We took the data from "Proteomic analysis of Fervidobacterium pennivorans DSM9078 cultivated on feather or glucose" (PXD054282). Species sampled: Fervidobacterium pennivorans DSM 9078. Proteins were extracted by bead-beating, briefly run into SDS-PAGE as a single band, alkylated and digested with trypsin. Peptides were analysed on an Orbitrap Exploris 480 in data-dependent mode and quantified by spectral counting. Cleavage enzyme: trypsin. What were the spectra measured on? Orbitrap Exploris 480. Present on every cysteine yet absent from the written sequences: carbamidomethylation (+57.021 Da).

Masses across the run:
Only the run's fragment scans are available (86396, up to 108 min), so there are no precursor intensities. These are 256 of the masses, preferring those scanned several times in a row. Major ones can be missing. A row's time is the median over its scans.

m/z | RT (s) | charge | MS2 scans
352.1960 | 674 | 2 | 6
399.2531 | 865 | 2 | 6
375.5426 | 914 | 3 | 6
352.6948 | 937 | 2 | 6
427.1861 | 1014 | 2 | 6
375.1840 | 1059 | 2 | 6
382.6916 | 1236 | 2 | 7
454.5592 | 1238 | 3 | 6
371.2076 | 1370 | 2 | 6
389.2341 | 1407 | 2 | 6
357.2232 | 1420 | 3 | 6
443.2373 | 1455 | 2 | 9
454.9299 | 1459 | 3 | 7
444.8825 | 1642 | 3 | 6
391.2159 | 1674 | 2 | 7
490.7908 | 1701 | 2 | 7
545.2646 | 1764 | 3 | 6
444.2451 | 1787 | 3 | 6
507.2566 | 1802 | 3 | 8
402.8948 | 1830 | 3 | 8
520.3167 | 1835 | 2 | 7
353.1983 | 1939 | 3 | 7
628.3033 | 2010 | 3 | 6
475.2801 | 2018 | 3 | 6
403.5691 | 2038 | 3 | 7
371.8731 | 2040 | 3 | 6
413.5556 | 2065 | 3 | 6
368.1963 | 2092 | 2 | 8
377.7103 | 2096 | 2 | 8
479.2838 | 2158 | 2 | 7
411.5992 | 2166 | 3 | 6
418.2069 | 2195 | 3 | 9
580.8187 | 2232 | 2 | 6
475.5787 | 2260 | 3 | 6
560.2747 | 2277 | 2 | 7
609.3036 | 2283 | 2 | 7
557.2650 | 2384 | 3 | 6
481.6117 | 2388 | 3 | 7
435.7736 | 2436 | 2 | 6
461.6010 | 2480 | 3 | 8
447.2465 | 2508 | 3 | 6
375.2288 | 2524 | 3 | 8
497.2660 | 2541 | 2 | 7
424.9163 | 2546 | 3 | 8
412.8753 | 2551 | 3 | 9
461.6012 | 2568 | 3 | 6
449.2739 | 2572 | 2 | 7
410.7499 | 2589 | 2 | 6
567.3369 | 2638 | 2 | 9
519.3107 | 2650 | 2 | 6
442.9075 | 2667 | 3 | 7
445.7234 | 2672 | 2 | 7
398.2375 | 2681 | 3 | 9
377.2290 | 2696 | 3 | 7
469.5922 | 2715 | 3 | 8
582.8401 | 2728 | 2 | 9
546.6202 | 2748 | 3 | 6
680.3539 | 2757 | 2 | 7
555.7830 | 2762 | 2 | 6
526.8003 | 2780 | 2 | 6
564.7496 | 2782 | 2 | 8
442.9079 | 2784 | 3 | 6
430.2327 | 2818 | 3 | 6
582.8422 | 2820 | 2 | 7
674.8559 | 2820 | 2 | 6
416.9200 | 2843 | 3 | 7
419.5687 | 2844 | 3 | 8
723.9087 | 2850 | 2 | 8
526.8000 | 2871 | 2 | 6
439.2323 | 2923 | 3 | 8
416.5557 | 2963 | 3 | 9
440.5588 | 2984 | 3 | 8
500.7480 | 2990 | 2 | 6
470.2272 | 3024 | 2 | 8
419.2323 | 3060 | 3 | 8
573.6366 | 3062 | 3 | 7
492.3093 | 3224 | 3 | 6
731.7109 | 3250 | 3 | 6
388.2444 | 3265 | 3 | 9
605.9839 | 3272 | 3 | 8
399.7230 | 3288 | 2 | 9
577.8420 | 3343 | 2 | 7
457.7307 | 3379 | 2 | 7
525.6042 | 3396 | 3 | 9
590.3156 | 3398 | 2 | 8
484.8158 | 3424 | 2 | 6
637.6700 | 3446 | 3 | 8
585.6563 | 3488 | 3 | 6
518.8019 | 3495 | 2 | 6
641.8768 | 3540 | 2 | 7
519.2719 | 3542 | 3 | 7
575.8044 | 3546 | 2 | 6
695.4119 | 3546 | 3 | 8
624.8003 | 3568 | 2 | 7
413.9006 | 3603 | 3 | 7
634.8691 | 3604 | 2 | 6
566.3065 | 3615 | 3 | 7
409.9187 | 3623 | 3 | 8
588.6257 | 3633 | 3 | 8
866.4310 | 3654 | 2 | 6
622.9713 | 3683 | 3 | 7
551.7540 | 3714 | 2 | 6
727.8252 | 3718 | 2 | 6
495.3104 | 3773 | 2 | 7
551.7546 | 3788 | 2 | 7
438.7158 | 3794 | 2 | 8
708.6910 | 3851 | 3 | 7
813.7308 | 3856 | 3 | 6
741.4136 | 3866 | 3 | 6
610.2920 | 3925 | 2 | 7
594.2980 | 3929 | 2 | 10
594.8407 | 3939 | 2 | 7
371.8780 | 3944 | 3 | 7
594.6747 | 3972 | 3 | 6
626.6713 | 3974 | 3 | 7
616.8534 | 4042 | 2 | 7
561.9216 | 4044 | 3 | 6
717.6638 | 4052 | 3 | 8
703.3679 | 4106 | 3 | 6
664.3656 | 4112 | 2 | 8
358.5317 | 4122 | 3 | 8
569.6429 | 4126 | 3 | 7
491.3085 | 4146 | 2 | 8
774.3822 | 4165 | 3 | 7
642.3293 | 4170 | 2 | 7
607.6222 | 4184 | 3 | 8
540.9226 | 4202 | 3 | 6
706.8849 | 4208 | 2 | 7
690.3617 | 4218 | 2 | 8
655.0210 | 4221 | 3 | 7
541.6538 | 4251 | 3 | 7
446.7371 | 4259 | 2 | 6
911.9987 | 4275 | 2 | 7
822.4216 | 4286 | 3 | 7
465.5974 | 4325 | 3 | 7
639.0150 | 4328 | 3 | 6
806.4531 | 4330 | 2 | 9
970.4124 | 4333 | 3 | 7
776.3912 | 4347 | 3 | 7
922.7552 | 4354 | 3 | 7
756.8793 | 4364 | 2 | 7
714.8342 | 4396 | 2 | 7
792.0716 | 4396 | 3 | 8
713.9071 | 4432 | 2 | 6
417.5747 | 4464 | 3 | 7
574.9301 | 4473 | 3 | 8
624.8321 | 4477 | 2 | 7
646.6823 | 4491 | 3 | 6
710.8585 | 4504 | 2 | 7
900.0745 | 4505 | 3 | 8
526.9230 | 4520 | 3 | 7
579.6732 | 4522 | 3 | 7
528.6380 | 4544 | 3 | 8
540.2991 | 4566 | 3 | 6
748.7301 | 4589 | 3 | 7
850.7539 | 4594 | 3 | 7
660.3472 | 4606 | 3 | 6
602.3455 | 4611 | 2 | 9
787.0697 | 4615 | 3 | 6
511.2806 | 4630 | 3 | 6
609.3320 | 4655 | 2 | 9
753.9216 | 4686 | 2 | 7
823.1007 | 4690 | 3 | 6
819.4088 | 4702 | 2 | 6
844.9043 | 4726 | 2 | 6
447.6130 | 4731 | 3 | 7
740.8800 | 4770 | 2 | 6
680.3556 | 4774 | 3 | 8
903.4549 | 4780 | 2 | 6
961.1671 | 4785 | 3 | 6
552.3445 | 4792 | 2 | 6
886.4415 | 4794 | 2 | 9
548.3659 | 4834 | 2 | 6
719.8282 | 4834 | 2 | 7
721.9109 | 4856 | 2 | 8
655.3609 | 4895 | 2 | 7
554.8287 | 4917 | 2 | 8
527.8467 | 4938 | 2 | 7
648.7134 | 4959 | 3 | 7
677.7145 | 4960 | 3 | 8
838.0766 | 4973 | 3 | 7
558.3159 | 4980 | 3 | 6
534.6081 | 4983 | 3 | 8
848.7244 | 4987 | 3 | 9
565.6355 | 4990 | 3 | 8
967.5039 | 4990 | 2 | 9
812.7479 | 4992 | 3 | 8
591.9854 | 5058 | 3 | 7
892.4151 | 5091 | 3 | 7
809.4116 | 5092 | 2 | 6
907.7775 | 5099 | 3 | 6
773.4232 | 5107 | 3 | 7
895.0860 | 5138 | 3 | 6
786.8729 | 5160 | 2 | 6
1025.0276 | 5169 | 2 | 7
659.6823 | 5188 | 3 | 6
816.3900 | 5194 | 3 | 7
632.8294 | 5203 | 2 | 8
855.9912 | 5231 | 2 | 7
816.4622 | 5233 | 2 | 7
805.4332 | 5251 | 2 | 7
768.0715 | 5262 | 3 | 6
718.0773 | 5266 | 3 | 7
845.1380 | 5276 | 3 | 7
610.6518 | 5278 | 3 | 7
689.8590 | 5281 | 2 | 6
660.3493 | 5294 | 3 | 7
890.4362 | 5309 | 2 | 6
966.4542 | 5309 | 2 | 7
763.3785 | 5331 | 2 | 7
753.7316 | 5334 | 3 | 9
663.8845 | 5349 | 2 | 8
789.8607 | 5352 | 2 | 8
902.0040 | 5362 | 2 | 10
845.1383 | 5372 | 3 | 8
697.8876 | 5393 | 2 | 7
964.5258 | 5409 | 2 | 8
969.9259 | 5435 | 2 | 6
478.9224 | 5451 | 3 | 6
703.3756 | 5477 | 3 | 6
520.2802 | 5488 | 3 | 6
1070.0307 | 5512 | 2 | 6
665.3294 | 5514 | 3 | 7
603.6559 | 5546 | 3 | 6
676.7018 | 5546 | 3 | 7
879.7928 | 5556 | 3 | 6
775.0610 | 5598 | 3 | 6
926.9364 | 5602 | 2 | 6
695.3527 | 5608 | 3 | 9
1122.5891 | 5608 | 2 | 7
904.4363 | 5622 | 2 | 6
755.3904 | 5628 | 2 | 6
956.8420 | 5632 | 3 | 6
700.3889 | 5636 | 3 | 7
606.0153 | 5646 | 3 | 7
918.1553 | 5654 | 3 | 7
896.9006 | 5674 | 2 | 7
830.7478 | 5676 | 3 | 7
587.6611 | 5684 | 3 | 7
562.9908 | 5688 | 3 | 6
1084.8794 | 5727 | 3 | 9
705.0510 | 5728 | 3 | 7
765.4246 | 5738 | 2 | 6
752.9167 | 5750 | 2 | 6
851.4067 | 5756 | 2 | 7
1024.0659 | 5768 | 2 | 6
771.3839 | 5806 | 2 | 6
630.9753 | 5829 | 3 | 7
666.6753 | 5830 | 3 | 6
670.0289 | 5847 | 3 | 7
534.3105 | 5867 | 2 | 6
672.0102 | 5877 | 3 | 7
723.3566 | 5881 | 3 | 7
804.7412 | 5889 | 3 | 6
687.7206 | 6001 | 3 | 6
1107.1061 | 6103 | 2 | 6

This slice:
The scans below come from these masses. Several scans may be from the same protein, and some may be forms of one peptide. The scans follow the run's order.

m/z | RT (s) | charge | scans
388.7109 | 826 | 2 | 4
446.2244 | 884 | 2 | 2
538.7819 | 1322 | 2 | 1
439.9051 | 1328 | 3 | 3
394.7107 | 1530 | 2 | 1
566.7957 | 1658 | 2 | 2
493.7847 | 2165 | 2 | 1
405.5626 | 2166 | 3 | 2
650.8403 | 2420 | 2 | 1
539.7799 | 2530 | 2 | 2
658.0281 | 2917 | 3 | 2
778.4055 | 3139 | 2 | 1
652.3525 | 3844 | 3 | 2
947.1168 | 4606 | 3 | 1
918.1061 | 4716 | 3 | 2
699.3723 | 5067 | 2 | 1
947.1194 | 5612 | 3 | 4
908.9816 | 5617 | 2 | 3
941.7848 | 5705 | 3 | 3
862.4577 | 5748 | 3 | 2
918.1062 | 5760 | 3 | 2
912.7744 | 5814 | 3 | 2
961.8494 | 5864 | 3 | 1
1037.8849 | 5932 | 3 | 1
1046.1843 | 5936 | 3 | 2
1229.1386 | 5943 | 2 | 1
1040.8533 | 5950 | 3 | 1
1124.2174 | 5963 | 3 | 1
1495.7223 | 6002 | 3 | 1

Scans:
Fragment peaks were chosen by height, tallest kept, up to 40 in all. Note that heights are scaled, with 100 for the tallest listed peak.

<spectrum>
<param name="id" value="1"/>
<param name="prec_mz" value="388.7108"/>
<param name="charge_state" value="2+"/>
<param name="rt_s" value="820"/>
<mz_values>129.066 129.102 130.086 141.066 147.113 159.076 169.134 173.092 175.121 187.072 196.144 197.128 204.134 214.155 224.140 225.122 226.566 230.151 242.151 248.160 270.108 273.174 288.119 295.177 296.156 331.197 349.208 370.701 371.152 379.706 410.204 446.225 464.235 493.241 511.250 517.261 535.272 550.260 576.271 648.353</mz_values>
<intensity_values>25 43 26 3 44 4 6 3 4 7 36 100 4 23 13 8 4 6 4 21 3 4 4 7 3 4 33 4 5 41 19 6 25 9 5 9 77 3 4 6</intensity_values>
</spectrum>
Peptide candidates:
1. QIADTTK [near certain]
From: S-layer protein (Ferpe_1923, H9UEM9)
Peaks accounted for:
y5 535.272
y1 147.113
y1-18 129.102
precursor-18^2 379.706
y3 349.208
y1-17 130.086
y4 464.235
a2 214.155
y2 248.160
b4-18 410.204
b2-18 224.140
y5-18 517.261
b2-17 225.122
b3-18 295.177
AD internal 187.072
y2-18 230.151
y4-18 446.225
y6 648.353
b5-18 511.250
y3-18 331.197
ADT internal 288.119
AD-28 internal 159.076
b2 242.151
ADT-18 internal 270.108

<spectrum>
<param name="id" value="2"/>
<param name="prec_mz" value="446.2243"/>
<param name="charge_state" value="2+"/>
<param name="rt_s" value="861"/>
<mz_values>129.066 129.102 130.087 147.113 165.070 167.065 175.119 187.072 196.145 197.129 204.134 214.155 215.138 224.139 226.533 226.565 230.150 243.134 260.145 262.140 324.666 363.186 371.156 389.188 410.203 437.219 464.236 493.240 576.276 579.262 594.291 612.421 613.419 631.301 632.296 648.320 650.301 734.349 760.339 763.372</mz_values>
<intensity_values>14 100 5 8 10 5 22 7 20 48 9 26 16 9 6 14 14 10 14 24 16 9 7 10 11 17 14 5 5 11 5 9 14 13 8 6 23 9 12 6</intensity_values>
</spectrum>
Compared with scan 1, this peptide measures about 115.03 Da heavier. Shifted by that mass: that scan's y1 to 262.140 (y2 here), y2 to 363.186 (y3 here), y3 to 464.236 (y4 here), y4 to 579.262 (y5 here), y5 to 650.301 (y6 here).
Peptide candidates:
1. QIADTTKD [near certain]
From: S-layer protein (Ferpe_1923, H9UEM9)
Peaks accounted for:
a2 214.155
y2 262.140
y6 650.301
precursor-18^2 437.219
y4 464.236
b4-18 410.203
y5 579.262
y3 363.186
b2-18 224.139
y6-18 632.296

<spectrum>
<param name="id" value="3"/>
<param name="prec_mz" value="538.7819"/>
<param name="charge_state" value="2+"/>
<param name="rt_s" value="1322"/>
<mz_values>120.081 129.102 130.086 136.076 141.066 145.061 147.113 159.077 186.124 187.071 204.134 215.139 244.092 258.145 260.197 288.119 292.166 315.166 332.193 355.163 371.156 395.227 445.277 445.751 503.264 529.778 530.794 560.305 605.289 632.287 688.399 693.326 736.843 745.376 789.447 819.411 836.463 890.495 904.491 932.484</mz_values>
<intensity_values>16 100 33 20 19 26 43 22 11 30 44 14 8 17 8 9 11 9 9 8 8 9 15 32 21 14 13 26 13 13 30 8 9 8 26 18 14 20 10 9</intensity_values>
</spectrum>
Peptide candidates:
1. ADTTKDLQGK [near certain]
From: S-layer protein (Ferpe_1923, H9UEM9)
Peaks accounted for:
y1-18 129.102
y2 204.134
y1 147.113
y1-17 130.086
y8^2 445.751
y6 688.399
b2 187.071
y7 789.447
y5 560.305
a2 159.077
y9^2 503.264
y8 890.495
y4 445.277
precursor-18^2 529.778
b6 632.287
y2-18 186.124
y3 332.193
y7^2 395.227
b3 288.119
y3-17 315.166
b7 745.376
b4-18 371.156

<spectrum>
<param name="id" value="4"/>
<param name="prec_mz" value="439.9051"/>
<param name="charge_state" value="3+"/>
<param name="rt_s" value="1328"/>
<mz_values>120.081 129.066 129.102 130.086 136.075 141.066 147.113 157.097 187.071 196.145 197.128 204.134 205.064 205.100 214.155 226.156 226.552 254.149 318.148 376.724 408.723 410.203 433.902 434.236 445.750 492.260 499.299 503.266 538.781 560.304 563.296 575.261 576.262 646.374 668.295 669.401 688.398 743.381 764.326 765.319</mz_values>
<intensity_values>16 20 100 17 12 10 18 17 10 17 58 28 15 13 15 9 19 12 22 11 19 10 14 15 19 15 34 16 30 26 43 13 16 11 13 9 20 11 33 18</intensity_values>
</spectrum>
Against scan 3, the neutral mass is about 241.14 Da heavier. Shared peaks include scan 3's y1, y2, y5, y6, y8^2 and y9^2.
Peptide candidates:
1. QIADTTKDLQGK [near certain]
From: S-layer protein (Ferpe_1923, H9UEM9)
Peaks accounted for:
y1-18 129.102
y10^2 538.781
y2 204.134
y5 560.304
y6 688.398
y8^2 445.750
y1 147.113
y1-17 130.086
y9^2 503.266
a2 214.155
precursor-18^3+i 434.236
precursor-18^3 433.902
b4-18 410.203

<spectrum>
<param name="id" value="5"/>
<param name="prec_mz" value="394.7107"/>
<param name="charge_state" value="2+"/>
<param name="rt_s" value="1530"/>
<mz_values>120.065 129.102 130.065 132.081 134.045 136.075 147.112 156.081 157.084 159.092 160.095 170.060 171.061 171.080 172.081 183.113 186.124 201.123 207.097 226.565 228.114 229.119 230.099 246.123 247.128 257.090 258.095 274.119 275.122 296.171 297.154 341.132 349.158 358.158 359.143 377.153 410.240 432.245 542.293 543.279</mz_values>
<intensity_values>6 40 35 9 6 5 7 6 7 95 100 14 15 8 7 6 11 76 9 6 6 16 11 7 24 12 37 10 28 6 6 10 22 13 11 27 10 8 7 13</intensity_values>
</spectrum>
Peptide candidates:
1. DLQGKID [toss-up]
From: S-layer protein (Ferpe_1923, H9UEM9), if the peptide is right
Peaks accounted for:
a2 201.123
y2 247.128
b2 229.119
y5-17 543.279
y4 432.245
b5 542.293
y1 134.045

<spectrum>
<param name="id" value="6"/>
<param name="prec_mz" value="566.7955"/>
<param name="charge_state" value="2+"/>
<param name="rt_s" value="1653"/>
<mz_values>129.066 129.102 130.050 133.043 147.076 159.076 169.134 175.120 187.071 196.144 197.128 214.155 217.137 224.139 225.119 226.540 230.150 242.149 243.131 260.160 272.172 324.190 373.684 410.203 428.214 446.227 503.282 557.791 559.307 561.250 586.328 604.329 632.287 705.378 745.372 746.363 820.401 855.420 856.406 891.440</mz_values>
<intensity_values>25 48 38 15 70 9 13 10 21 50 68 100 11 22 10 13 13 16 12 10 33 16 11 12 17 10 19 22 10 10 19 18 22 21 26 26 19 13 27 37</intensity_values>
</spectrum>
Compared with scan 2, this peptide measures about 241.14 Da heavier. Shifted by that mass: that scan's y2 to 503.282 (y4 here), y3 to 604.329 (y5 here), y4 to 705.378 (y6 here), y5 to 820.401 (y7 here), y6 to 891.440 (y8 here).
Peptide candidates:
1. QIADTTKDLQ [near certain]
From: S-layer protein (Ferpe_1923, H9UEM9)
Peaks accounted for:
a2 214.155
y1 147.076
y1-17 130.050
y8 891.440
b8-17 856.406
y1-18 129.066
precursor-18^2 557.791
b2-18 224.139
y6 705.378
AD internal 187.071
y7 820.401
y4 503.282
y5 604.329
b4 428.214
b2 242.149
b8-18 855.420
TK internal 230.150
y2-17 243.131
b4-18 410.203
y8^2 446.227
y2 260.160
AD-28 internal 159.076

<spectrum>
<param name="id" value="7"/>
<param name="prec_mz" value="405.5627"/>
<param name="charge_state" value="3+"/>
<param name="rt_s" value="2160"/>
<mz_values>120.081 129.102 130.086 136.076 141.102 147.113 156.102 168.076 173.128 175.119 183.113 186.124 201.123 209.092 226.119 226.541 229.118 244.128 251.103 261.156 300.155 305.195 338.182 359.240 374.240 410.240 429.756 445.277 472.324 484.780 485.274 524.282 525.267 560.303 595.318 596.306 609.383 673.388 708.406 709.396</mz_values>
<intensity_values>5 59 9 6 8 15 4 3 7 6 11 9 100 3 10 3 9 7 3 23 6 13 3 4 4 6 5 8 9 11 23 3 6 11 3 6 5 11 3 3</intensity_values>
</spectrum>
Peptide candidates:
1. DLQGKIDAINK [near certain]
From: S-layer protein (Ferpe_1923, H9UEM9)
Peaks accounted for:
a2 201.123
y1-18 129.102
y2 261.156
y9-17^2 485.274
y1 147.113
y6 673.388
y9-18^2 484.780
y5 560.303
y1-17 130.086
GK internal 186.124
b2 229.118
y4 445.277
y2-17 244.128
b5-17 525.267
IDA internal 300.155
y8^2 429.756
y3 374.240
b5-18 524.282

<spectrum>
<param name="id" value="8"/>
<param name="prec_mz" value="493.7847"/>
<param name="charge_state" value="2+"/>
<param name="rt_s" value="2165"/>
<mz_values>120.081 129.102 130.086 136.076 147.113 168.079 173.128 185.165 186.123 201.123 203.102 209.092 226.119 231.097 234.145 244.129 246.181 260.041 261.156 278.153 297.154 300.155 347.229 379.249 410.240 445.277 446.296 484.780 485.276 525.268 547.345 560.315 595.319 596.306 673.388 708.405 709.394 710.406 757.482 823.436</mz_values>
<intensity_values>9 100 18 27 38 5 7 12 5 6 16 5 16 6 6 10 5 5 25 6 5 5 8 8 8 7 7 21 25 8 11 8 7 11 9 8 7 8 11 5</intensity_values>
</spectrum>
Relative to scan 7, the neutral mass is about 228.11 Da lighter. Shared peaks include that scan's y1, y2, y4 and y6.
Peptide candidates:
1. QGKIDAINK [near certain]
From: S-layer protein (Ferpe_1923, H9UEM9)
Peaks accounted for:
y1-18 129.102
y1 147.113
y2 261.156
precursor-17^2 485.276
precursor-18^2 484.780
y1-17 130.086
b6-17 596.306
y2-17 244.129
y6 673.388
b7-18 708.405
b4-17 410.240
b5-17 525.268
y4 445.277
b7-17 709.394
b6-18 595.319
IDA internal 300.155
b8-17 823.436
GK internal 186.123
b2-18 168.079
b3-17 297.154

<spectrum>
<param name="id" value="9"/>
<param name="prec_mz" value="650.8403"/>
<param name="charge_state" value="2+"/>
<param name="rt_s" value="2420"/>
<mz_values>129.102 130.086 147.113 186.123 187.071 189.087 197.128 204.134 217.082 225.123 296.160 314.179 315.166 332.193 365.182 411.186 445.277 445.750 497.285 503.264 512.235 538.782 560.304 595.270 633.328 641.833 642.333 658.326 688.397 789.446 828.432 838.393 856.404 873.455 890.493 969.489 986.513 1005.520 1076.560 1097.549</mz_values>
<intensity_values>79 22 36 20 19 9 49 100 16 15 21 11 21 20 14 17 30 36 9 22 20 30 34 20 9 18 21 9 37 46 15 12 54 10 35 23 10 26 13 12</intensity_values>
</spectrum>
Against scan 4, the neutral mass is about 17.03 Da lighter. The peaks in common include scan 4's y1, y2, y5, y6, y8^2, y9^2 and y10^2.
Peptide candidates:
1. [-17.0265]-QIADTTKDLQGK [near certain]
From: S-layer protein (Ferpe_1923, H9UEM9)
Peaks accounted for:
y2 204.134
y1-18 129.102
b8 856.404
a2 197.128
y7 789.446
y6 688.397
y1 147.113
y8^2 445.750
y8 890.493
y5 560.304
y10^2 538.782
y4 445.277
y9 1005.520
b9 969.489
y9^2 503.264
y1-17 130.086
precursor-17^2 642.333
y3-17 315.166
b3 296.160
b6-18 595.270
y3 332.193
y2-18 186.123
b5 512.235
AD internal 187.071
precursor-18^2 641.833
b4 411.186
DT internal 217.082
b2 225.123
y10 1076.560
b8-18 838.393
b10 1097.549
y3-18 314.179
DT-28 internal 189.087

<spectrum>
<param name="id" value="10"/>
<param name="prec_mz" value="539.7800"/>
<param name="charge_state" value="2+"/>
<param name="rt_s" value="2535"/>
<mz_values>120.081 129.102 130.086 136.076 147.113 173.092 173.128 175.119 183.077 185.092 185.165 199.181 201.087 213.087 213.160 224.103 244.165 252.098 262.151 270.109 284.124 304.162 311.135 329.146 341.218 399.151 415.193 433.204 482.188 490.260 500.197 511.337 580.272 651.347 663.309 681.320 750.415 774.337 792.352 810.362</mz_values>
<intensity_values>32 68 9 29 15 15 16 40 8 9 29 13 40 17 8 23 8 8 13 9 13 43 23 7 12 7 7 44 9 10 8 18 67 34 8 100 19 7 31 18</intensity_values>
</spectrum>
Peptide candidates:
1. EAQVIFESR [near certain]
From: S-layer protein (Ferpe_1923, H9UEM9)
Peaks accounted for:
b2 201.087
y1 175.119
y5 651.347
imm F 120.081
b3-18 311.135
y6 750.415
a2 173.092
y2 262.151
QVI internal 341.218
b2-18 183.077
b3 329.146

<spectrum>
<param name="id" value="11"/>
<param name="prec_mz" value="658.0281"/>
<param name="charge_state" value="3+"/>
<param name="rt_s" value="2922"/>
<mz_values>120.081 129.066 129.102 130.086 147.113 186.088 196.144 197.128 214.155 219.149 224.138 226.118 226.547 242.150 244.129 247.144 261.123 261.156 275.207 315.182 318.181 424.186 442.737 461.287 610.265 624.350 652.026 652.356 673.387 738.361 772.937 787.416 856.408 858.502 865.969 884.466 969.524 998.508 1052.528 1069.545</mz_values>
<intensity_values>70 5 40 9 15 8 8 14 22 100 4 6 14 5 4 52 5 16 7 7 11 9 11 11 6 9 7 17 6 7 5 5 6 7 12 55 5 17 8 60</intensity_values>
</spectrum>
Relative to scan 4, the neutral mass is about 654.37 Da heavier. The peaks in common include scan 4's y1. Moved by the same mass, divided by the ion's charge: scan 4's y2 to 858.502 (y8 here), y8^2 to 772.937 (y14^2 here), y10^2 to 865.969 (y16^2 here).
Peptide candidates:
1. QIADTTKDLQGKIDAINK [very likely]
From: S-layer protein (Ferpe_1923, H9UEM9)
Peaks accounted for:
y1-18 129.102
a2 214.155
precursor-17^3 652.356
y2 261.156
y1 147.113
y16^2 865.969
y1-17 130.086
precursor-18^3 652.026
y8 858.502
y6 673.387
b8-17 856.408
y14^2 772.937
b2 242.150
b2-18 224.138
y2-17 244.129

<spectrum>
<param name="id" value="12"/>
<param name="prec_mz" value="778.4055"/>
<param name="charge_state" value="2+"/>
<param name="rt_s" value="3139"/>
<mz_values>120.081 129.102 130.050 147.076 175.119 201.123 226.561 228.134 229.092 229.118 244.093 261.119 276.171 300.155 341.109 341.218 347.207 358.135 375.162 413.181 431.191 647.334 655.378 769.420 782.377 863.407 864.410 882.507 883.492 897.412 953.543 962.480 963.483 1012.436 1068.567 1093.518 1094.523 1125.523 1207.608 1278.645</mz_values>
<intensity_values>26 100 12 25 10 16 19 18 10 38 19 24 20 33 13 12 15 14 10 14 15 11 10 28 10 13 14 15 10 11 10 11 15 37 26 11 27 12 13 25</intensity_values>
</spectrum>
Peptide candidates:
1. IDAINKNIADINNQ [near certain]
From: S-layer protein (Ferpe_1923, H9UEM9)
Peaks accounted for:
b2 229.118
b3 300.155
b7 769.420
b10 1068.567
y1 147.076
y2 261.119
y2-17 244.093
a2 201.123
b8 882.507
y3-17 358.135
y1-17 130.050
b9 953.543
b6 655.378
y3 375.162

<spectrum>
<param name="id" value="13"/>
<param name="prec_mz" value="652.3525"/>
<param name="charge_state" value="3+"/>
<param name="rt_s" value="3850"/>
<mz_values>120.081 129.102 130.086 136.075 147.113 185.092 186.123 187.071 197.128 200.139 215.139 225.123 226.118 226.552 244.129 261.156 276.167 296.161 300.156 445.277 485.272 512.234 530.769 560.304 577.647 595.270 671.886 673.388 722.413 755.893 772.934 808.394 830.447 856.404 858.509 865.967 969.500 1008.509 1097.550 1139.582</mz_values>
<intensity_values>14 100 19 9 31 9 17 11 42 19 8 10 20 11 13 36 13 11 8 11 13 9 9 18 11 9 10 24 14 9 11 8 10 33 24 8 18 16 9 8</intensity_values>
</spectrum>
Relative to scan 11, the neutral mass is about 17.03 Da lighter. The peaks in common include scan 11's y1, y2, y6, y8, y14^2 and y16^2. Moved by the same mass: that scan's b2 to 225.123.
Peptide candidates:
1. [-17.0265]-QIADTTKDLQGKIDAINK [near certain]
From: S-layer protein (Ferpe_1923, H9UEM9)
Peaks accounted for:
y1-18 129.102
a2 197.128
y2 261.156
b8 856.404
y1 147.113
y6 673.388
y8 858.509
y1-17 130.086
y5 560.304
GK internal 186.123
y13^2 722.413
y9-17^2 485.272
y2-17 244.129
AD internal 187.071
y4 445.277
b3 296.161
y14^2 772.934
y16^3 577.647
y15^2 830.447
b2 225.123
y12^2 671.886
b6-18 595.270
b10 1097.550
b5 512.234
b14^2 755.893
IAD internal 300.156
y16^2 865.967

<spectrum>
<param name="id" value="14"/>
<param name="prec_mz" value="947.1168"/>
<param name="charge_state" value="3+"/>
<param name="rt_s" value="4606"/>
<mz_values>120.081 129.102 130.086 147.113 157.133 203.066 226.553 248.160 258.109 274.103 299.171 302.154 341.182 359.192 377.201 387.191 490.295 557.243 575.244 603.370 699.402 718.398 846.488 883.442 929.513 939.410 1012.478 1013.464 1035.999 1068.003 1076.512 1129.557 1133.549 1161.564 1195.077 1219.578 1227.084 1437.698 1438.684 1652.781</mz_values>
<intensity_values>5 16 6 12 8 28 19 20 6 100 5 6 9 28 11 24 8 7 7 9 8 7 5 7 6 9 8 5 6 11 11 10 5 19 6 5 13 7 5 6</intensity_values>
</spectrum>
Peptide candidates:
1. SDAIMGIQEELNTSNNEM[+15.9949]KDLLETK [near certain]
From: S-layer protein (Ferpe_1923, H9UEM9)
Peaks accounted for:
b3 274.103
b2 203.066
y3-18 359.192
b4 387.191
y2 248.160
y20^2 1161.564
y1-18 129.102
y21^2 1227.084
y1 147.113
y3 377.201
y18^2 1076.512
y18-17^2 1068.003
y20-64^2 1129.557
y5 603.370
y17^2 1012.478
y4 490.295
b6 575.244
y6 718.398
y12 1437.698
y15^2 883.442
b6-18 557.243
QE internal 258.109
y21-64^2 1195.077
y14 1652.781
y1-17 130.086
IMG internal 302.154
y10-17 1219.578
y7 846.488
GIQ internal 299.171

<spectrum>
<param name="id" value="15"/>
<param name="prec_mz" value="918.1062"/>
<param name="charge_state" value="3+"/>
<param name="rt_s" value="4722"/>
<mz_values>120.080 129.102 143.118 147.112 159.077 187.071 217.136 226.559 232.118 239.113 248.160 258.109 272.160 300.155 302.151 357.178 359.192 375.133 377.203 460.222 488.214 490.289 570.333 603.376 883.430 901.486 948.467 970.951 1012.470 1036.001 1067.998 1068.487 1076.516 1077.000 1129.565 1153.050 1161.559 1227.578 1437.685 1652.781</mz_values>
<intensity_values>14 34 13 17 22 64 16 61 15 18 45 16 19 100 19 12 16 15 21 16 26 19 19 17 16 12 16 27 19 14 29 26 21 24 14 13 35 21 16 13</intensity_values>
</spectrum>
Against scan 14, this peptide measures about 87.03 Da lighter. Recurring here: scan 14's y4, y5, y12, y14, y15^2, y17^2, y18^2 and y20^2. Moved by the same mass: scan 14's b3 to 187.071 (b2 here), b4 to 300.155 (b3 here), b6 to 488.214 (b5 here).
Peptide candidates:
1. DAIMGIQEELNTSNNEM[+15.9949]KDLLETK [near certain]
From: S-layer protein (Ferpe_1923, H9UEM9)
Peaks accounted for:
b3 300.155
b2 187.071
y2 248.160
y20^2 1161.559
y1-18 129.102
y18-17^2 1067.998
b5 488.214
a2 159.077
y3 377.203
y18^2 1076.516
y17^2 1012.470
IMG internal 302.151
y4 490.289
a3 272.160
y5 603.376
y1 147.112
QE internal 258.109
y15^2 883.430
y12 1437.685
y3-18 359.192
a5 460.222
y20-64^2 1129.565
y20-17^2 1153.050
y14 1652.781
ELN internal 357.178

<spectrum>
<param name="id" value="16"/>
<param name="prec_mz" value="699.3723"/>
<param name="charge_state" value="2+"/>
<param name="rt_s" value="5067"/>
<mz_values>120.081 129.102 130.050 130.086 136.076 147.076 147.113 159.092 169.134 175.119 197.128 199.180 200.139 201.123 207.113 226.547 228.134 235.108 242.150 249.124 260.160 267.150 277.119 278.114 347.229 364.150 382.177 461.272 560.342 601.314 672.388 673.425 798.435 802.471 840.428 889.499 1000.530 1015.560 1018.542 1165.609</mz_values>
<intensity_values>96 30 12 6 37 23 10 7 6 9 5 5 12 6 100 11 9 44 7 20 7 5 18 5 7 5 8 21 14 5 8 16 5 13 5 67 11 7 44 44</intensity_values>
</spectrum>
Peptide candidates:
1. NIADINNQLAALQ [toss-up]
From: S-layer protein (Ferpe_1923, H9UEM9), if the peptide is right
Peaks accounted for:
y1 147.076
a2 200.139
y1-17 130.050
b2 228.134
y2 260.160
y2-18 242.150

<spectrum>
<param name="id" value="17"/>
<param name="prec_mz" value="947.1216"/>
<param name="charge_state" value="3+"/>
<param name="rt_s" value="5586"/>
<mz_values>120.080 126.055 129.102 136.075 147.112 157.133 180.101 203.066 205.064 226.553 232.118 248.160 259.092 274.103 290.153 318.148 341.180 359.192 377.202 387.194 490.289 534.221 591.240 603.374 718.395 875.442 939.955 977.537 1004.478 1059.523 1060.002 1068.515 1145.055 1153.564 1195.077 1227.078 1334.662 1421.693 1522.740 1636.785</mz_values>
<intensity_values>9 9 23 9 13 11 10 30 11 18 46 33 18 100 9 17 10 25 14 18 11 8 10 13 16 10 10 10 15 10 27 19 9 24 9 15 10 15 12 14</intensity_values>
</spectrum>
Same precursor as scan 14, but 16 min later. A modification may sit on another residue here, which would move the fragments between the two sites. Shared peaks include scan 14's b3, y1, y2, y3, y4, y5, y6 and y21^2.
Peptide candidates:
1. SDAIM[+15.9949]GIQEELNTSNNEMKDLLETK [very likely]
From: S-layer protein (Ferpe_1923, H9UEM9)
Peaks accounted for:
b3 274.103
y2 248.160
b2 203.066
y18-17^2 1060.002
y3-18 359.192
y20^2 1153.564
y1-18 129.102
y18^2 1068.515
EE internal 259.092
IM[+15.9949]G internal 318.148
y6 718.395
y12 1421.693
y17^2 1004.478
y21^2 1227.078
y3 377.202
y14 1636.785
y5 603.374
y1 147.112
y13 1522.740
y4 490.289
M[+15.9949]G internal 205.064
y8 977.537
b6 591.240
y11 1334.662
y16^2 939.955
y3-18^2 180.101
y15^2 875.442
y20-17^2 1145.055
y21-64^2 1195.077
b5 534.221

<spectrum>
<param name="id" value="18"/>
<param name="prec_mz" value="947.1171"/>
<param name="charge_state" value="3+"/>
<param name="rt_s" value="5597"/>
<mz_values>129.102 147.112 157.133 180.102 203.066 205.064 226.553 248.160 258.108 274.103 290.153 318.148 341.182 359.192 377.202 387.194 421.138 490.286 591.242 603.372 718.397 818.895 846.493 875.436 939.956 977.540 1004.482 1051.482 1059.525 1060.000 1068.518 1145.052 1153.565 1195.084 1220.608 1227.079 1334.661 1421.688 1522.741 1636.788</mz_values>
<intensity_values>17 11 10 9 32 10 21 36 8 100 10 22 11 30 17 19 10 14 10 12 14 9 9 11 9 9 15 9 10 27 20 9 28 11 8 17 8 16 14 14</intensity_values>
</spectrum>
The same precursor as scan 14, but 17 min later. A modification may sit on another residue here, which would move the fragments between the two sites. Shared peaks include scan 14's y1, y2, y3, y4, y5, y6, y7 and y21^2.
Peptide candidates:
1. SDAIM[+15.9949]GIQEELNTSNNEMKDLLETK [near certain]
From: S-layer protein (Ferpe_1923, H9UEM9)
Peaks accounted for:
b3 274.103
y2 248.160
b2 203.066
y3-18 359.192
y20^2 1153.565
y18-17^2 1060.000
IM[+15.9949]G internal 318.148
y18^2 1068.518
y21^2 1227.079
y1-18 129.102
y3 377.202
y12 1421.688
y17^2 1004.482
y6 718.397
y14 1636.788
y4 490.286
y13 1522.741
y5 603.372
y21-64^2 1195.084
y1 147.112
y15^2 875.436
b6 591.242
M[+15.9949]G internal 205.064
y7 846.493
y8 977.540
y20-17^2 1145.052
y14^2 818.895
y16^2 939.956
y3-18^2 180.102
y11 1334.661
y10 1220.608
QE internal 258.108

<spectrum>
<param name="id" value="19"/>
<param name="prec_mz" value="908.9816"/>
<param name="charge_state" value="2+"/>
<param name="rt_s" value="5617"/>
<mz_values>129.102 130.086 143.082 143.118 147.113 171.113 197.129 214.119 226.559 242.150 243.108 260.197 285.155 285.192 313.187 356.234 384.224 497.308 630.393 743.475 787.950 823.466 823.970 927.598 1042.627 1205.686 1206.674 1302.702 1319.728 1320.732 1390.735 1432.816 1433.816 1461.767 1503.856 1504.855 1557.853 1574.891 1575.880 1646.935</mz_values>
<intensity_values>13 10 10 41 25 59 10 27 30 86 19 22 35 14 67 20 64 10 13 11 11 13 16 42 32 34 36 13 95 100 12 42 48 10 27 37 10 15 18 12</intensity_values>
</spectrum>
Peptide candidates:
1. NQLAALQEAQVIFESR [toss-up]
2. LTNPSNISATLRECLK [long shot]
Different peptides fit this precursor.
From: S-layer protein (Ferpe_1923, H9UEM9), if the peptide is right
Peaks accounted for, taking the likeliest candidate:
b2 243.108
y12 1390.735
y14-17 1557.853
y13 1461.767

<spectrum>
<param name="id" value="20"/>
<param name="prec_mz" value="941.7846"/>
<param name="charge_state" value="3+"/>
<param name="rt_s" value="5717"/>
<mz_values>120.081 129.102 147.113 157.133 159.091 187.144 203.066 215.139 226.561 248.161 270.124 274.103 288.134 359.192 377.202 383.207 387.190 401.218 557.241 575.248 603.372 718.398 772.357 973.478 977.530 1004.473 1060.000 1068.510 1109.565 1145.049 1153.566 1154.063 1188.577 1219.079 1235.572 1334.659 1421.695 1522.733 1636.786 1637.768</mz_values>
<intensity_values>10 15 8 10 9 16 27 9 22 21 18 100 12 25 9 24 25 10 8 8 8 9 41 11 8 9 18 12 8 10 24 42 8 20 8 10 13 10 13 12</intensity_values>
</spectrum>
Compared with scan 14, the neutral mass is about 16.00 Da lighter. The peaks in common include scan 14's b3, b4, b6, y1, y2, y3, y5 and y6. Moved by the same mass, divided by the ion's charge: scan 14's y12 to 1421.695, y14 to 1636.786, y17^2 to 1004.473, y18^2 to 1068.510, y20^2 to 1153.566.
Peptide candidates:
1. SDAIMGIQEELNTSNNEMKDLLETK [near certain]
From: S-layer protein (Ferpe_1923, H9UEM9)
Peaks accounted for:
b3 274.103
y20^2+i 1154.063
b2 203.066
b4 387.190
y3-18 359.192
y20^2 1153.566
y2 248.161
y21^2 1219.079
y18-17^2 1060.000
y1-18 129.102
y14 1636.786
y12 1421.695
y18^2 1068.510
y13 1522.733
y11 1334.659
y20-17^2 1145.049
y3 377.202
y6 718.398
y17^2 1004.473
y8 977.530
y5 603.372
b6 575.248
b6-18 557.241
y1 147.113

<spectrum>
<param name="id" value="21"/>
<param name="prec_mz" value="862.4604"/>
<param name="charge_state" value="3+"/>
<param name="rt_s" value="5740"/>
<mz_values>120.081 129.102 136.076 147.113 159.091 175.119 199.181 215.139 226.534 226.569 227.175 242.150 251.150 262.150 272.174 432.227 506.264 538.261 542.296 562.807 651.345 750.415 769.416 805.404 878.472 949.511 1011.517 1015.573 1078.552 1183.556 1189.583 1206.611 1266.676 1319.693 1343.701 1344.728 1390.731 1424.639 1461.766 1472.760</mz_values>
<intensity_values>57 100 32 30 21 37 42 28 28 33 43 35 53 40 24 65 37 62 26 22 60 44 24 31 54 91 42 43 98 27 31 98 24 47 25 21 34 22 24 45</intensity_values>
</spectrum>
Against scan 10, this peptide measures about 1506.81 Da heavier. Recurring here: scan 10's y1, y2, y5 and y6.
Peptide candidates:
1. KNIADINNQLAALQEAQVIFESR [near certain]
From: S-layer protein (Ferpe_1923, H9UEM9)
Peaks accounted for:
y9 1078.552
y10 1206.611
y8 949.511
y4 538.261
y5 651.345
imm F 120.081
y7 878.472
y11 1319.693
y6 750.415
b9 1011.517
y2 262.150
y1 175.119
b9^2 506.264
QL internal 242.150
y12 1390.731
y10-17 1189.583
b5 542.296
y13 1461.766
b12 1266.676
b7 769.416
b10^2 562.807

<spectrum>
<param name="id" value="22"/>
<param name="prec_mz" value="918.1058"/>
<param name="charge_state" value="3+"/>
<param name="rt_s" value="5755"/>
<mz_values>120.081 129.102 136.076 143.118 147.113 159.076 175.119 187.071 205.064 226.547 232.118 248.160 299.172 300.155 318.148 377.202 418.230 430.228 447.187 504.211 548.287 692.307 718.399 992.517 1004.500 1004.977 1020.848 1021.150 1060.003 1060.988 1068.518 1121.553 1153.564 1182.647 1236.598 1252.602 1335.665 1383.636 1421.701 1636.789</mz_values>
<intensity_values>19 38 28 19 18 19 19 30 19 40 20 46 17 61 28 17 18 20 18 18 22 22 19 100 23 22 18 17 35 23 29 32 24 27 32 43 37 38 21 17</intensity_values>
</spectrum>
Same precursor as scan 15, but 17 min later. A modification may sit on another residue here, which would move the fragments between the two sites. The peaks in common include scan 15's b2, b3, y1, y2 and y3.
Peptide candidates:
1. DAIM[+15.9949]GIQEELNTSNNEMKDLLETK [near certain]
From: S-layer protein (Ferpe_1923, H9UEM9)
Peaks accounted for:
b3 300.155
y2 248.160
y1-18 129.102
y18-17^2 1060.003
b2 187.071
y18^2 1068.518
IM[+15.9949]G internal 318.148
y20^2 1153.564
y12 1421.701
a2 159.076
y6 718.399
b4 447.187
b5 504.211
y1 147.113
y3 377.202
GIQ internal 299.172
y14 1636.789

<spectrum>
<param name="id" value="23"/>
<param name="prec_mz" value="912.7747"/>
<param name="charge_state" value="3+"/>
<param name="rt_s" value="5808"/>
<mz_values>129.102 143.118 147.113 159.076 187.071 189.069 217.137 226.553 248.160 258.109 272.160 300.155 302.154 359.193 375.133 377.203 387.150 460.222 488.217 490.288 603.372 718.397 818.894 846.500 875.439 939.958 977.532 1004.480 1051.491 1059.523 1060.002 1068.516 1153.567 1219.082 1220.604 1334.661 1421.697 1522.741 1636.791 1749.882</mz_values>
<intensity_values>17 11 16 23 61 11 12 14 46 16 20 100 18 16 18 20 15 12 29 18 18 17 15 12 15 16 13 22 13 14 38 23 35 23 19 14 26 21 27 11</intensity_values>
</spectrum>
Relative to scan 22, this peptide measures about 15.99 Da lighter. The peaks in common include that scan's y1, y2, y3, y6, y12, y14, y18^2 and y20^2. Shifted by that mass: that scan's b5 to 488.217.
Peptide candidates:
1. DAIMGIQEELNTSNNEMKDLLETK [near certain]
From: S-layer protein (Ferpe_1923, H9UEM9)
Peaks accounted for:
b3 300.155
b2 187.071
y2 248.160
y18-17^2 1060.002
y20^2 1153.567
b5 488.217
y14 1636.791
y12 1421.697
y18^2 1068.516
a2 159.076
y21^2 1219.082
y17^2 1004.480
y13 1522.741
y3 377.203
a3 272.160
IMG internal 302.154
y4 490.288
y5 603.372
NEM internal 375.133
y6 718.397
y1-18 129.102
y16^2 939.958
y1 147.113
QE internal 258.109
y3-18 359.193
y15^2 875.439
y14^2 818.894
QEE internal 387.150
y11 1334.661
y8 977.532
y7 846.500
a5 460.222
MG internal 189.069
y15 1749.882

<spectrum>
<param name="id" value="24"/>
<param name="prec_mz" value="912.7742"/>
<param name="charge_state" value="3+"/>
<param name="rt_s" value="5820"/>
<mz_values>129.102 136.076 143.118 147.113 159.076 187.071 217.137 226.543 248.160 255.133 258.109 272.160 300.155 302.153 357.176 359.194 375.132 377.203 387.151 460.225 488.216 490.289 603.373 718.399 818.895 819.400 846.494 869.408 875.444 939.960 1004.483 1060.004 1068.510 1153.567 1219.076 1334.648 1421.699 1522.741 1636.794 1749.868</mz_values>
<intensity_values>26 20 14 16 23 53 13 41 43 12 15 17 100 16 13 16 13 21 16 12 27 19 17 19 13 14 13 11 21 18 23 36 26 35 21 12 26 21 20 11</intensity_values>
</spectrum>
The same precursor as scan 23 and at about the same time. The peaks in common include scan 23's y14^2, y15, y15^2, y16^2, y17^2, y18^2, y20^2 and y21^2.
Peptide candidates:
1. DAIMGIQEELNTSNNEMKDLLETK [near certain]
From: S-layer protein (Ferpe_1923, H9UEM9)
Peaks accounted for:
b3 300.155
b2 187.071
y2 248.160
y18-17^2 1060.004
y20^2 1153.567
b5 488.216
y1-18 129.102
y18^2 1068.510
y12 1421.699
y17^2 1004.483
a2 159.076
y15^2 875.444
y21^2 1219.076
y3 377.203
y13 1522.741
y14 1636.794
y4 490.289
y6 718.399
y16^2 939.960
y5 603.373
a3 272.160
IMG internal 302.153
QEE internal 387.151
y1 147.113
y3-18 359.194
QE internal 258.109
y14^2+i 819.400
NEM internal 375.132
y7 846.494
ELN internal 357.176
y14^2 818.895
y11 1334.648
a5 460.225
y15 1749.868

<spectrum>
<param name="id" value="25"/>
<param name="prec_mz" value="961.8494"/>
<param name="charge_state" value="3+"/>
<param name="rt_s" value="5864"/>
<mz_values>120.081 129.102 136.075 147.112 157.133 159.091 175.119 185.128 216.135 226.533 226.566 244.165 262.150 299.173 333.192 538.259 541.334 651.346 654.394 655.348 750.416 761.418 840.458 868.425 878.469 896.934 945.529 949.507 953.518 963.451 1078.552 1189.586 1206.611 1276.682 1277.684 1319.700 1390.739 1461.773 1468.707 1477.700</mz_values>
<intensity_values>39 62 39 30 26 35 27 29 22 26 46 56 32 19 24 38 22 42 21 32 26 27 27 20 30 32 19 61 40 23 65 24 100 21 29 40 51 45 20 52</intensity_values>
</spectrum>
Compared with scan 21, the neutral mass is about 298.17 Da heavier. Recurring here: that scan's y6, y7, y8, y9, y10, y11, y12 and y13. Shifted by that mass, divided by the ion's charge: scan 21's b5 to 840.458 (b8 here), b9^2 to 655.348 (b12^2 here).
Peptide candidates:
1. AINKNIADINNQLAALQEAQVIFESR [near certain]
From: S-layer protein (Ferpe_1923, H9UEM9)
Peaks accounted for:
y10 1206.611
y9 1078.552
y8 949.507
y12 1390.739
y13 1461.773
y5 651.346
y11 1319.700
imm F 120.081
y4 538.259
y2 262.150
b12^2 655.348
y7 878.469
b2 185.128
y1 175.119
b8 840.458
y6 750.416
a2 157.133
y10-17 1189.586
b6 654.394
b3 299.173

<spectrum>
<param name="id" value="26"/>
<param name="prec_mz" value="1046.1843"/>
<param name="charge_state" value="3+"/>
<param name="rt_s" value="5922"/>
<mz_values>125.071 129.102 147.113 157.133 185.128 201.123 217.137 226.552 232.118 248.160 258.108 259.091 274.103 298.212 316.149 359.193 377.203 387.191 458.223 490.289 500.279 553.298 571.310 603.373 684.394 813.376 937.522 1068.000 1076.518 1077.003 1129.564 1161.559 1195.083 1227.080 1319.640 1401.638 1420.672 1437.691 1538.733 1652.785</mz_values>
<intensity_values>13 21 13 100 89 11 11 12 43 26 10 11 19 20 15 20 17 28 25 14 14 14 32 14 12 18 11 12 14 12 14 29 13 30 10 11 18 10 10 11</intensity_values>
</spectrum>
Compared with scan 17, this peptide measures about 297.19 Da heavier. Recurring here: that scan's y1, y2, y3, y4, y5 and y21^2.
Peptide candidates:
1. AILSDAIMGIQEELNTSNNEM[+15.9949]KDLLETK [near certain]
From: S-layer protein (Ferpe_1923, H9UEM9)
Peaks accounted for:
a2 157.133
b2 185.128
b6 571.310
y21^2 1227.080
y20^2 1161.559
LSDA internal 387.191
y2 248.160
ELNT internal 458.223
y1-18 129.102
y3-18 359.193
b3 298.212
SDA internal 274.103
y12-17 1420.672
y3 377.203
LSD internal 316.149
y5 603.373
y18^2 1076.518
y4 490.289
b6-18 553.298
y20-64^2 1129.564
y21-64^2 1195.083
y1 147.113
y18-17^2 1068.000
b7 684.394
y14 1652.785
LS internal 201.123
EE internal 259.091
QE internal 258.108
y13 1538.733
y12 1437.691

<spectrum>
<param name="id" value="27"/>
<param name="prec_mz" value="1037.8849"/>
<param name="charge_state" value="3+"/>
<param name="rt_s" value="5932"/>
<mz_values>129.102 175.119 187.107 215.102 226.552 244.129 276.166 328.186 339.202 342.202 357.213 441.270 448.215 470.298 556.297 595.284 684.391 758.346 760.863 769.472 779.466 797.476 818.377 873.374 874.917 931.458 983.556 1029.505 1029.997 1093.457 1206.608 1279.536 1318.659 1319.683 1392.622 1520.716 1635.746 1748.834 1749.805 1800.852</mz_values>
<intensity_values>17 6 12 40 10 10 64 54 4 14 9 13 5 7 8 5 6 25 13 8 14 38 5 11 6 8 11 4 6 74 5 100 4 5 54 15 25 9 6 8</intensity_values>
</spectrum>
Relative to scan 25, this peptide measures about 228.11 Da heavier. The peaks in common include that scan's y1, y10 and y11.
Peptide candidates:
1. IDAINKNIADINNQLAALQEAQVIFESR [toss-up]
From: S-layer protein (Ferpe_1923, H9UEM9), if the peptide is right
Peaks accounted for:
b6^2 328.186
y1 175.119
y11 1319.683
y10 1206.608

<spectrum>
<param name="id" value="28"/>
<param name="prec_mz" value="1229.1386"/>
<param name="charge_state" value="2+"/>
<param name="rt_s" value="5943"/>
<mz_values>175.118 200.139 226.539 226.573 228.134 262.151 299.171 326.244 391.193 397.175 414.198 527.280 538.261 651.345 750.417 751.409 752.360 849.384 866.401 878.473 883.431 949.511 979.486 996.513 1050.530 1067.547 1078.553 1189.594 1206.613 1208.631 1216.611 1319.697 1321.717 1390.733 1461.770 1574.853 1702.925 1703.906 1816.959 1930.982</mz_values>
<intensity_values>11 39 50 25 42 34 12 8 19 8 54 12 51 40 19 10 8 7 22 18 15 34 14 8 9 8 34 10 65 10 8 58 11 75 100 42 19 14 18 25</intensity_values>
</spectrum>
Against scan 21, the neutral mass is about 128.10 Da lighter. Recurring here: that scan's y6, y7, y8, y9, y10, y11, y12 and y13. Moved by the same mass: that scan's b5 to 414.198 (b4 here), b9 to 883.431 (b8 here).
Peptide candidates:
1. NIADINNQLAALQEAQVIFESR [near certain]
From: S-layer protein (Ferpe_1923, H9UEM9)
Peaks accounted for:
y13 1461.770
y12 1390.733
y10 1206.613
y11 1319.697
b4 414.198
y4 538.261
b2 228.134
y14 1574.853
y5 651.345
a2 200.139
y9 1078.553
y2 262.151
y8 949.511
y17 1930.982
b8-17 866.401
y6 750.417
y15 1702.925
y3 391.193
y7 878.473
y16 1816.959
b8 883.431
b9-17 979.486
b5 527.280
b3 299.171
y1 175.118
y10-17 1189.594
b10-17 1050.530
b4-17 397.175
b9 996.513
b10 1067.547

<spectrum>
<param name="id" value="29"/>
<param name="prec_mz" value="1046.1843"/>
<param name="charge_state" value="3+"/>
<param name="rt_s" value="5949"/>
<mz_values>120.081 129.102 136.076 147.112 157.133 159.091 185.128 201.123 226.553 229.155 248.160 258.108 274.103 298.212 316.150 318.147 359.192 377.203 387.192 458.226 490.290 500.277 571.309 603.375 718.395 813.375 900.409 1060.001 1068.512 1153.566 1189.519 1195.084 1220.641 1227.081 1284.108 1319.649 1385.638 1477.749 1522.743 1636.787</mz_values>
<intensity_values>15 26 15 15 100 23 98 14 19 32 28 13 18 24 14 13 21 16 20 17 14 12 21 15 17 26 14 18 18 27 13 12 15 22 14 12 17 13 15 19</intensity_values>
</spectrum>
Same precursor as scan 26 and at about the same time. A modification may sit on another residue here, which would move the fragments between the two sites. Recurring here: that scan's b3, b6, y1, y2, y3, y4, y5 and y21^2.
Peptide candidates:
1. AILSDAIM[+15.9949]GIQEELNTSNNEMKDLLETK [near certain]
From: S-layer protein (Ferpe_1923, H9UEM9)
Peaks accounted for:
a2 157.133
b2 185.128
y2 248.160
y20^2 1153.566
y1-18 129.102
b3 298.212
y21^2 1227.081
y3-18 359.192
b6 571.309
y14 1636.787
y18^2 1068.512
y18-17^2 1060.001
SDA internal 274.103
y6 718.395
ELNT internal 458.226
y3 377.203
y1 147.112
y13 1522.743
y5 603.375
LSD internal 316.150
y4 490.290
LS internal 201.123
QE internal 258.108
IM[+15.9949]G internal 318.147
b5 500.277
y21-64^2 1195.084

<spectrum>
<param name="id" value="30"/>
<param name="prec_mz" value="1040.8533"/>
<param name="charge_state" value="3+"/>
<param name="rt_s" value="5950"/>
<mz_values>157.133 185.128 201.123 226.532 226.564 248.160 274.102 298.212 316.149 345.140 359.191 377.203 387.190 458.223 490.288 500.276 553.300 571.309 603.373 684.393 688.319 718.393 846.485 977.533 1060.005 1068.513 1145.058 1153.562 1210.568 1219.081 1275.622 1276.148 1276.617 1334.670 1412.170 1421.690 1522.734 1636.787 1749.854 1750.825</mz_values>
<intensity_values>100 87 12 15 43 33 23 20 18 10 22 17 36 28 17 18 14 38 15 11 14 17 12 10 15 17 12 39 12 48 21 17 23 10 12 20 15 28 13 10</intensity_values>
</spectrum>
Compared with scan 26, this peptide measures about 15.99 Da lighter. Recurring here: scan 26's b2, b3, b6, b7, y2, y3, y4 and y5. Shifted by that mass, divided by the ion's charge: scan 26's y12 to 1421.690, y13 to 1522.734, y14 to 1636.787, y18^2 to 1068.513, y20^2 to 1153.562.
Peptide candidates:
1. AILSDAIMGIQEELNTSNNEMKDLLETK [near certain]
From: S-layer protein (Ferpe_1923, H9UEM9)
Peaks accounted for:
a2 157.133
b2 185.128
y21^2 1219.081
y20^2 1153.562
b6 571.309
y2 248.160
ELNT internal 458.223
y14 1636.787
SDA internal 274.102
y3-18 359.191
y22^2 1275.622
b3 298.212
y12 1421.690
b5 500.276
LSD internal 316.149
y4 490.288
y3 377.203
y6 718.393
y18^2 1068.513
y13 1522.734
y18-17^2 1060.005
y5 603.373
b6-18 553.300
y15 1749.854
y25^2 1412.170
LS internal 201.123
y21-17^2 1210.568
y7 846.485
y20-17^2 1145.058
b7 684.393
y8 977.533
y11 1334.670

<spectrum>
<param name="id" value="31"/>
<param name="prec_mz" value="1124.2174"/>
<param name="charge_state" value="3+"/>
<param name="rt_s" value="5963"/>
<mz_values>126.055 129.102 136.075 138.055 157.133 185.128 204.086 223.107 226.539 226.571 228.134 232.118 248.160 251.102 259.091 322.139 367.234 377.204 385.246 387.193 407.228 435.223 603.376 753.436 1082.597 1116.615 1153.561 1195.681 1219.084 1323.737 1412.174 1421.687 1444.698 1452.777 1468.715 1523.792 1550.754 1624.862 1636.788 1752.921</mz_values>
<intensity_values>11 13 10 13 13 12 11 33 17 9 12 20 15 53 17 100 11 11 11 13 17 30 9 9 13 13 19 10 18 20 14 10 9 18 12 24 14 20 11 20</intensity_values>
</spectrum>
Compared with scan 30, the neutral mass is about 250.09 Da heavier. Shared peaks include scan 30's y2, y3, y5, y12, y14, y20^2, y21^2 and y25^2. Shifted by that mass: scan 30's b2 to 435.223 (b4 here).
Peptide candidates:
1. SYAILSDAIMGIQEELNTSNNEMKDLLETK [very likely]
From: S-layer protein (Ferpe_1923, H9UEM9)
Peaks accounted for:
b3 322.139
b2 251.102
a2 223.107
b4 435.223
y20^2 1153.561
y21^2 1219.084
EE internal 259.091
a4 407.228
y2 248.160
y25^2 1412.174
y1-18 129.102
AI-28 internal 157.133
LN internal 228.134
y26^2 1468.715
AI internal 185.128
AILS internal 385.246
y14 1636.788
y3 377.204
y12 1421.687
imm Y 136.075
y5 603.376

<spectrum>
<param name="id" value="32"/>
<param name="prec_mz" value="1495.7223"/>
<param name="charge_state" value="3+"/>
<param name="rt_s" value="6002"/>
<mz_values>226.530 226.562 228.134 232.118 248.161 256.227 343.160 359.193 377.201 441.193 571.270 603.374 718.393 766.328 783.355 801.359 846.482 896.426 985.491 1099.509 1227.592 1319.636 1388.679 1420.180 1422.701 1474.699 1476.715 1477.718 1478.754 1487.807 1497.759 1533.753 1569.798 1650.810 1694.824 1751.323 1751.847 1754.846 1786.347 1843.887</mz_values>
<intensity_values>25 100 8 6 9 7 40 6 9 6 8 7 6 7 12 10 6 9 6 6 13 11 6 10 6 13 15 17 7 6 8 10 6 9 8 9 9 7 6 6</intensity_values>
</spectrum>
Compared with scan 26, this peptide measures about 1348.61 Da heavier. Shared peaks include scan 26's y2, y3 and y5. Shifted by that mass: scan 26's b2 to 1533.753 (b14 here).
Peptide candidates:
1. LNDLDETIANSYAILSDAIM[+15.9949]GIQEELNTSNNEMKDLLETK [toss-up]
2. LNDLDETIANSYAILSDAIMGIQEELNTSNNEM[+15.9949]KDLLETK [long shot]
Same sequence; the site is what is uncertain.
From: S-layer protein (Ferpe_1923, H9UEM9)
Peaks accounted for, taking the likeliest candidate:
b3 343.160
y26^2 1476.715
b7-18 783.355
b14 1533.753
y25^2 1420.180
b7 801.359
y2 248.161
y3 377.201
b8-18 896.426
b5 571.270
b2 228.134
y5 603.374
y32^2 1786.347
y6 718.393
y7 846.482
b9 985.491
b10 1099.509
y3-18 359.193

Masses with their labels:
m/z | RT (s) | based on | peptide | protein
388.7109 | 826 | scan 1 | QIADTTK | S-layer protein (H9UEM9)
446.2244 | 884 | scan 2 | QIADTTKD | S-layer protein (H9UEM9)
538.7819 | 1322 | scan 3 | ADTTKDLQGK | S-layer protein (H9UEM9)
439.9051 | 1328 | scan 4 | QIADTTKDLQGK | S-layer protein (H9UEM9)
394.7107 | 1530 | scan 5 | DLQGKID (uncertain) | S-layer protein (H9UEM9), if the peptide is right
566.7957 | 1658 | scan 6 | QIADTTKDLQ | S-layer protein (H9UEM9)
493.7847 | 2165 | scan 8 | QGKIDAINK | S-layer protein (H9UEM9)
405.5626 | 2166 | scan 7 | DLQGKIDAINK | S-layer protein (H9UEM9)
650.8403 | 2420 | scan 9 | [-17.0265]-QIADTTKDLQGK | S-layer protein (H9UEM9)
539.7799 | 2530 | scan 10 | EAQVIFESR | S-layer protein (H9UEM9)
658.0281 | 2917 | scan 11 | QIADTTKDLQGKIDAINK | S-layer protein (H9UEM9)
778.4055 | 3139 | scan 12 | IDAINKNIADINNQ | S-layer protein (H9UEM9)
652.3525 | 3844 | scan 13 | [-17.0265]-QIADTTKDLQGKIDAINK | S-layer protein (H9UEM9)
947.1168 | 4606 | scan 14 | SDAIMGIQEELNTSNNEM[+15.9949]KDLLETK | S-layer protein (H9UEM9)
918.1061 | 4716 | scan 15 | DAIMGIQEELNTSNNEM[+15.9949]KDLLETK | S-layer protein (H9UEM9)
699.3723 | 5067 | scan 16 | NIADINNQLAALQ (uncertain) | S-layer protein (H9UEM9), if the peptide is right
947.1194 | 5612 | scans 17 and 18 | SDAIM[+15.9949]GIQEELNTSNNEMKDLLETK | S-layer protein (H9UEM9)
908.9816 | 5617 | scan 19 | NQLAALQEAQVIFESR (only a guess) | S-layer protein (H9UEM9), if the peptide is right
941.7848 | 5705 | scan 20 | SDAIMGIQEELNTSNNEMKDLLETK | S-layer protein (H9UEM9)
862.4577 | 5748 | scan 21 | KNIADINNQLAALQEAQVIFESR | S-layer protein (H9UEM9)
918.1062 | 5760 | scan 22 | DAIM[+15.9949]GIQEELNTSNNEMKDLLETK | S-layer protein (H9UEM9)
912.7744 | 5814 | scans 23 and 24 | DAIMGIQEELNTSNNEMKDLLETK | S-layer protein (H9UEM9)
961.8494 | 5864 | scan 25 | AINKNIADINNQLAALQEAQVIFESR | S-layer protein (H9UEM9)
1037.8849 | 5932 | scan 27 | IDAINKNIADINNQLAALQEAQVIFESR (uncertain) | S-layer protein (H9UEM9), if the peptide is right
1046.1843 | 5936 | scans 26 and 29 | AILSDAIM[+15.9949]GIQEELNTSNNEMKDLLETK | S-layer protein (H9UEM9)
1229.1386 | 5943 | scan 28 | NIADINNQLAALQEAQVIFESR | S-layer protein (H9UEM9)
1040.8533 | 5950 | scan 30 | AILSDAIMGIQEELNTSNNEMKDLLETK | S-layer protein (H9UEM9)
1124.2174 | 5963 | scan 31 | SYAILSDAIMGIQEELNTSNNEMKDLLETK | S-layer protein (H9UEM9)
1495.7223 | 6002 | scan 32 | LNDLDETIANSYAILSDAIM[+15.9949]GIQEELNTSNNEMKDLLETK (site uncertain) | S-layer protein (H9UEM9)

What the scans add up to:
- Scans 1, 2, 3, 4, 6, 7, 8, 9, 10, 11, 12, 13, 14, 15, 17, 18, 20, 21, 22, 23, 24, 25, 26, 28, 29, 30, 31 and 32: 18 peptides of S-layer protein (Ferpe_1923, H9UEM9). These scans cover residues 172-251 of its 429 residues. Scans 5, 16, 19 and 27 may belong here too.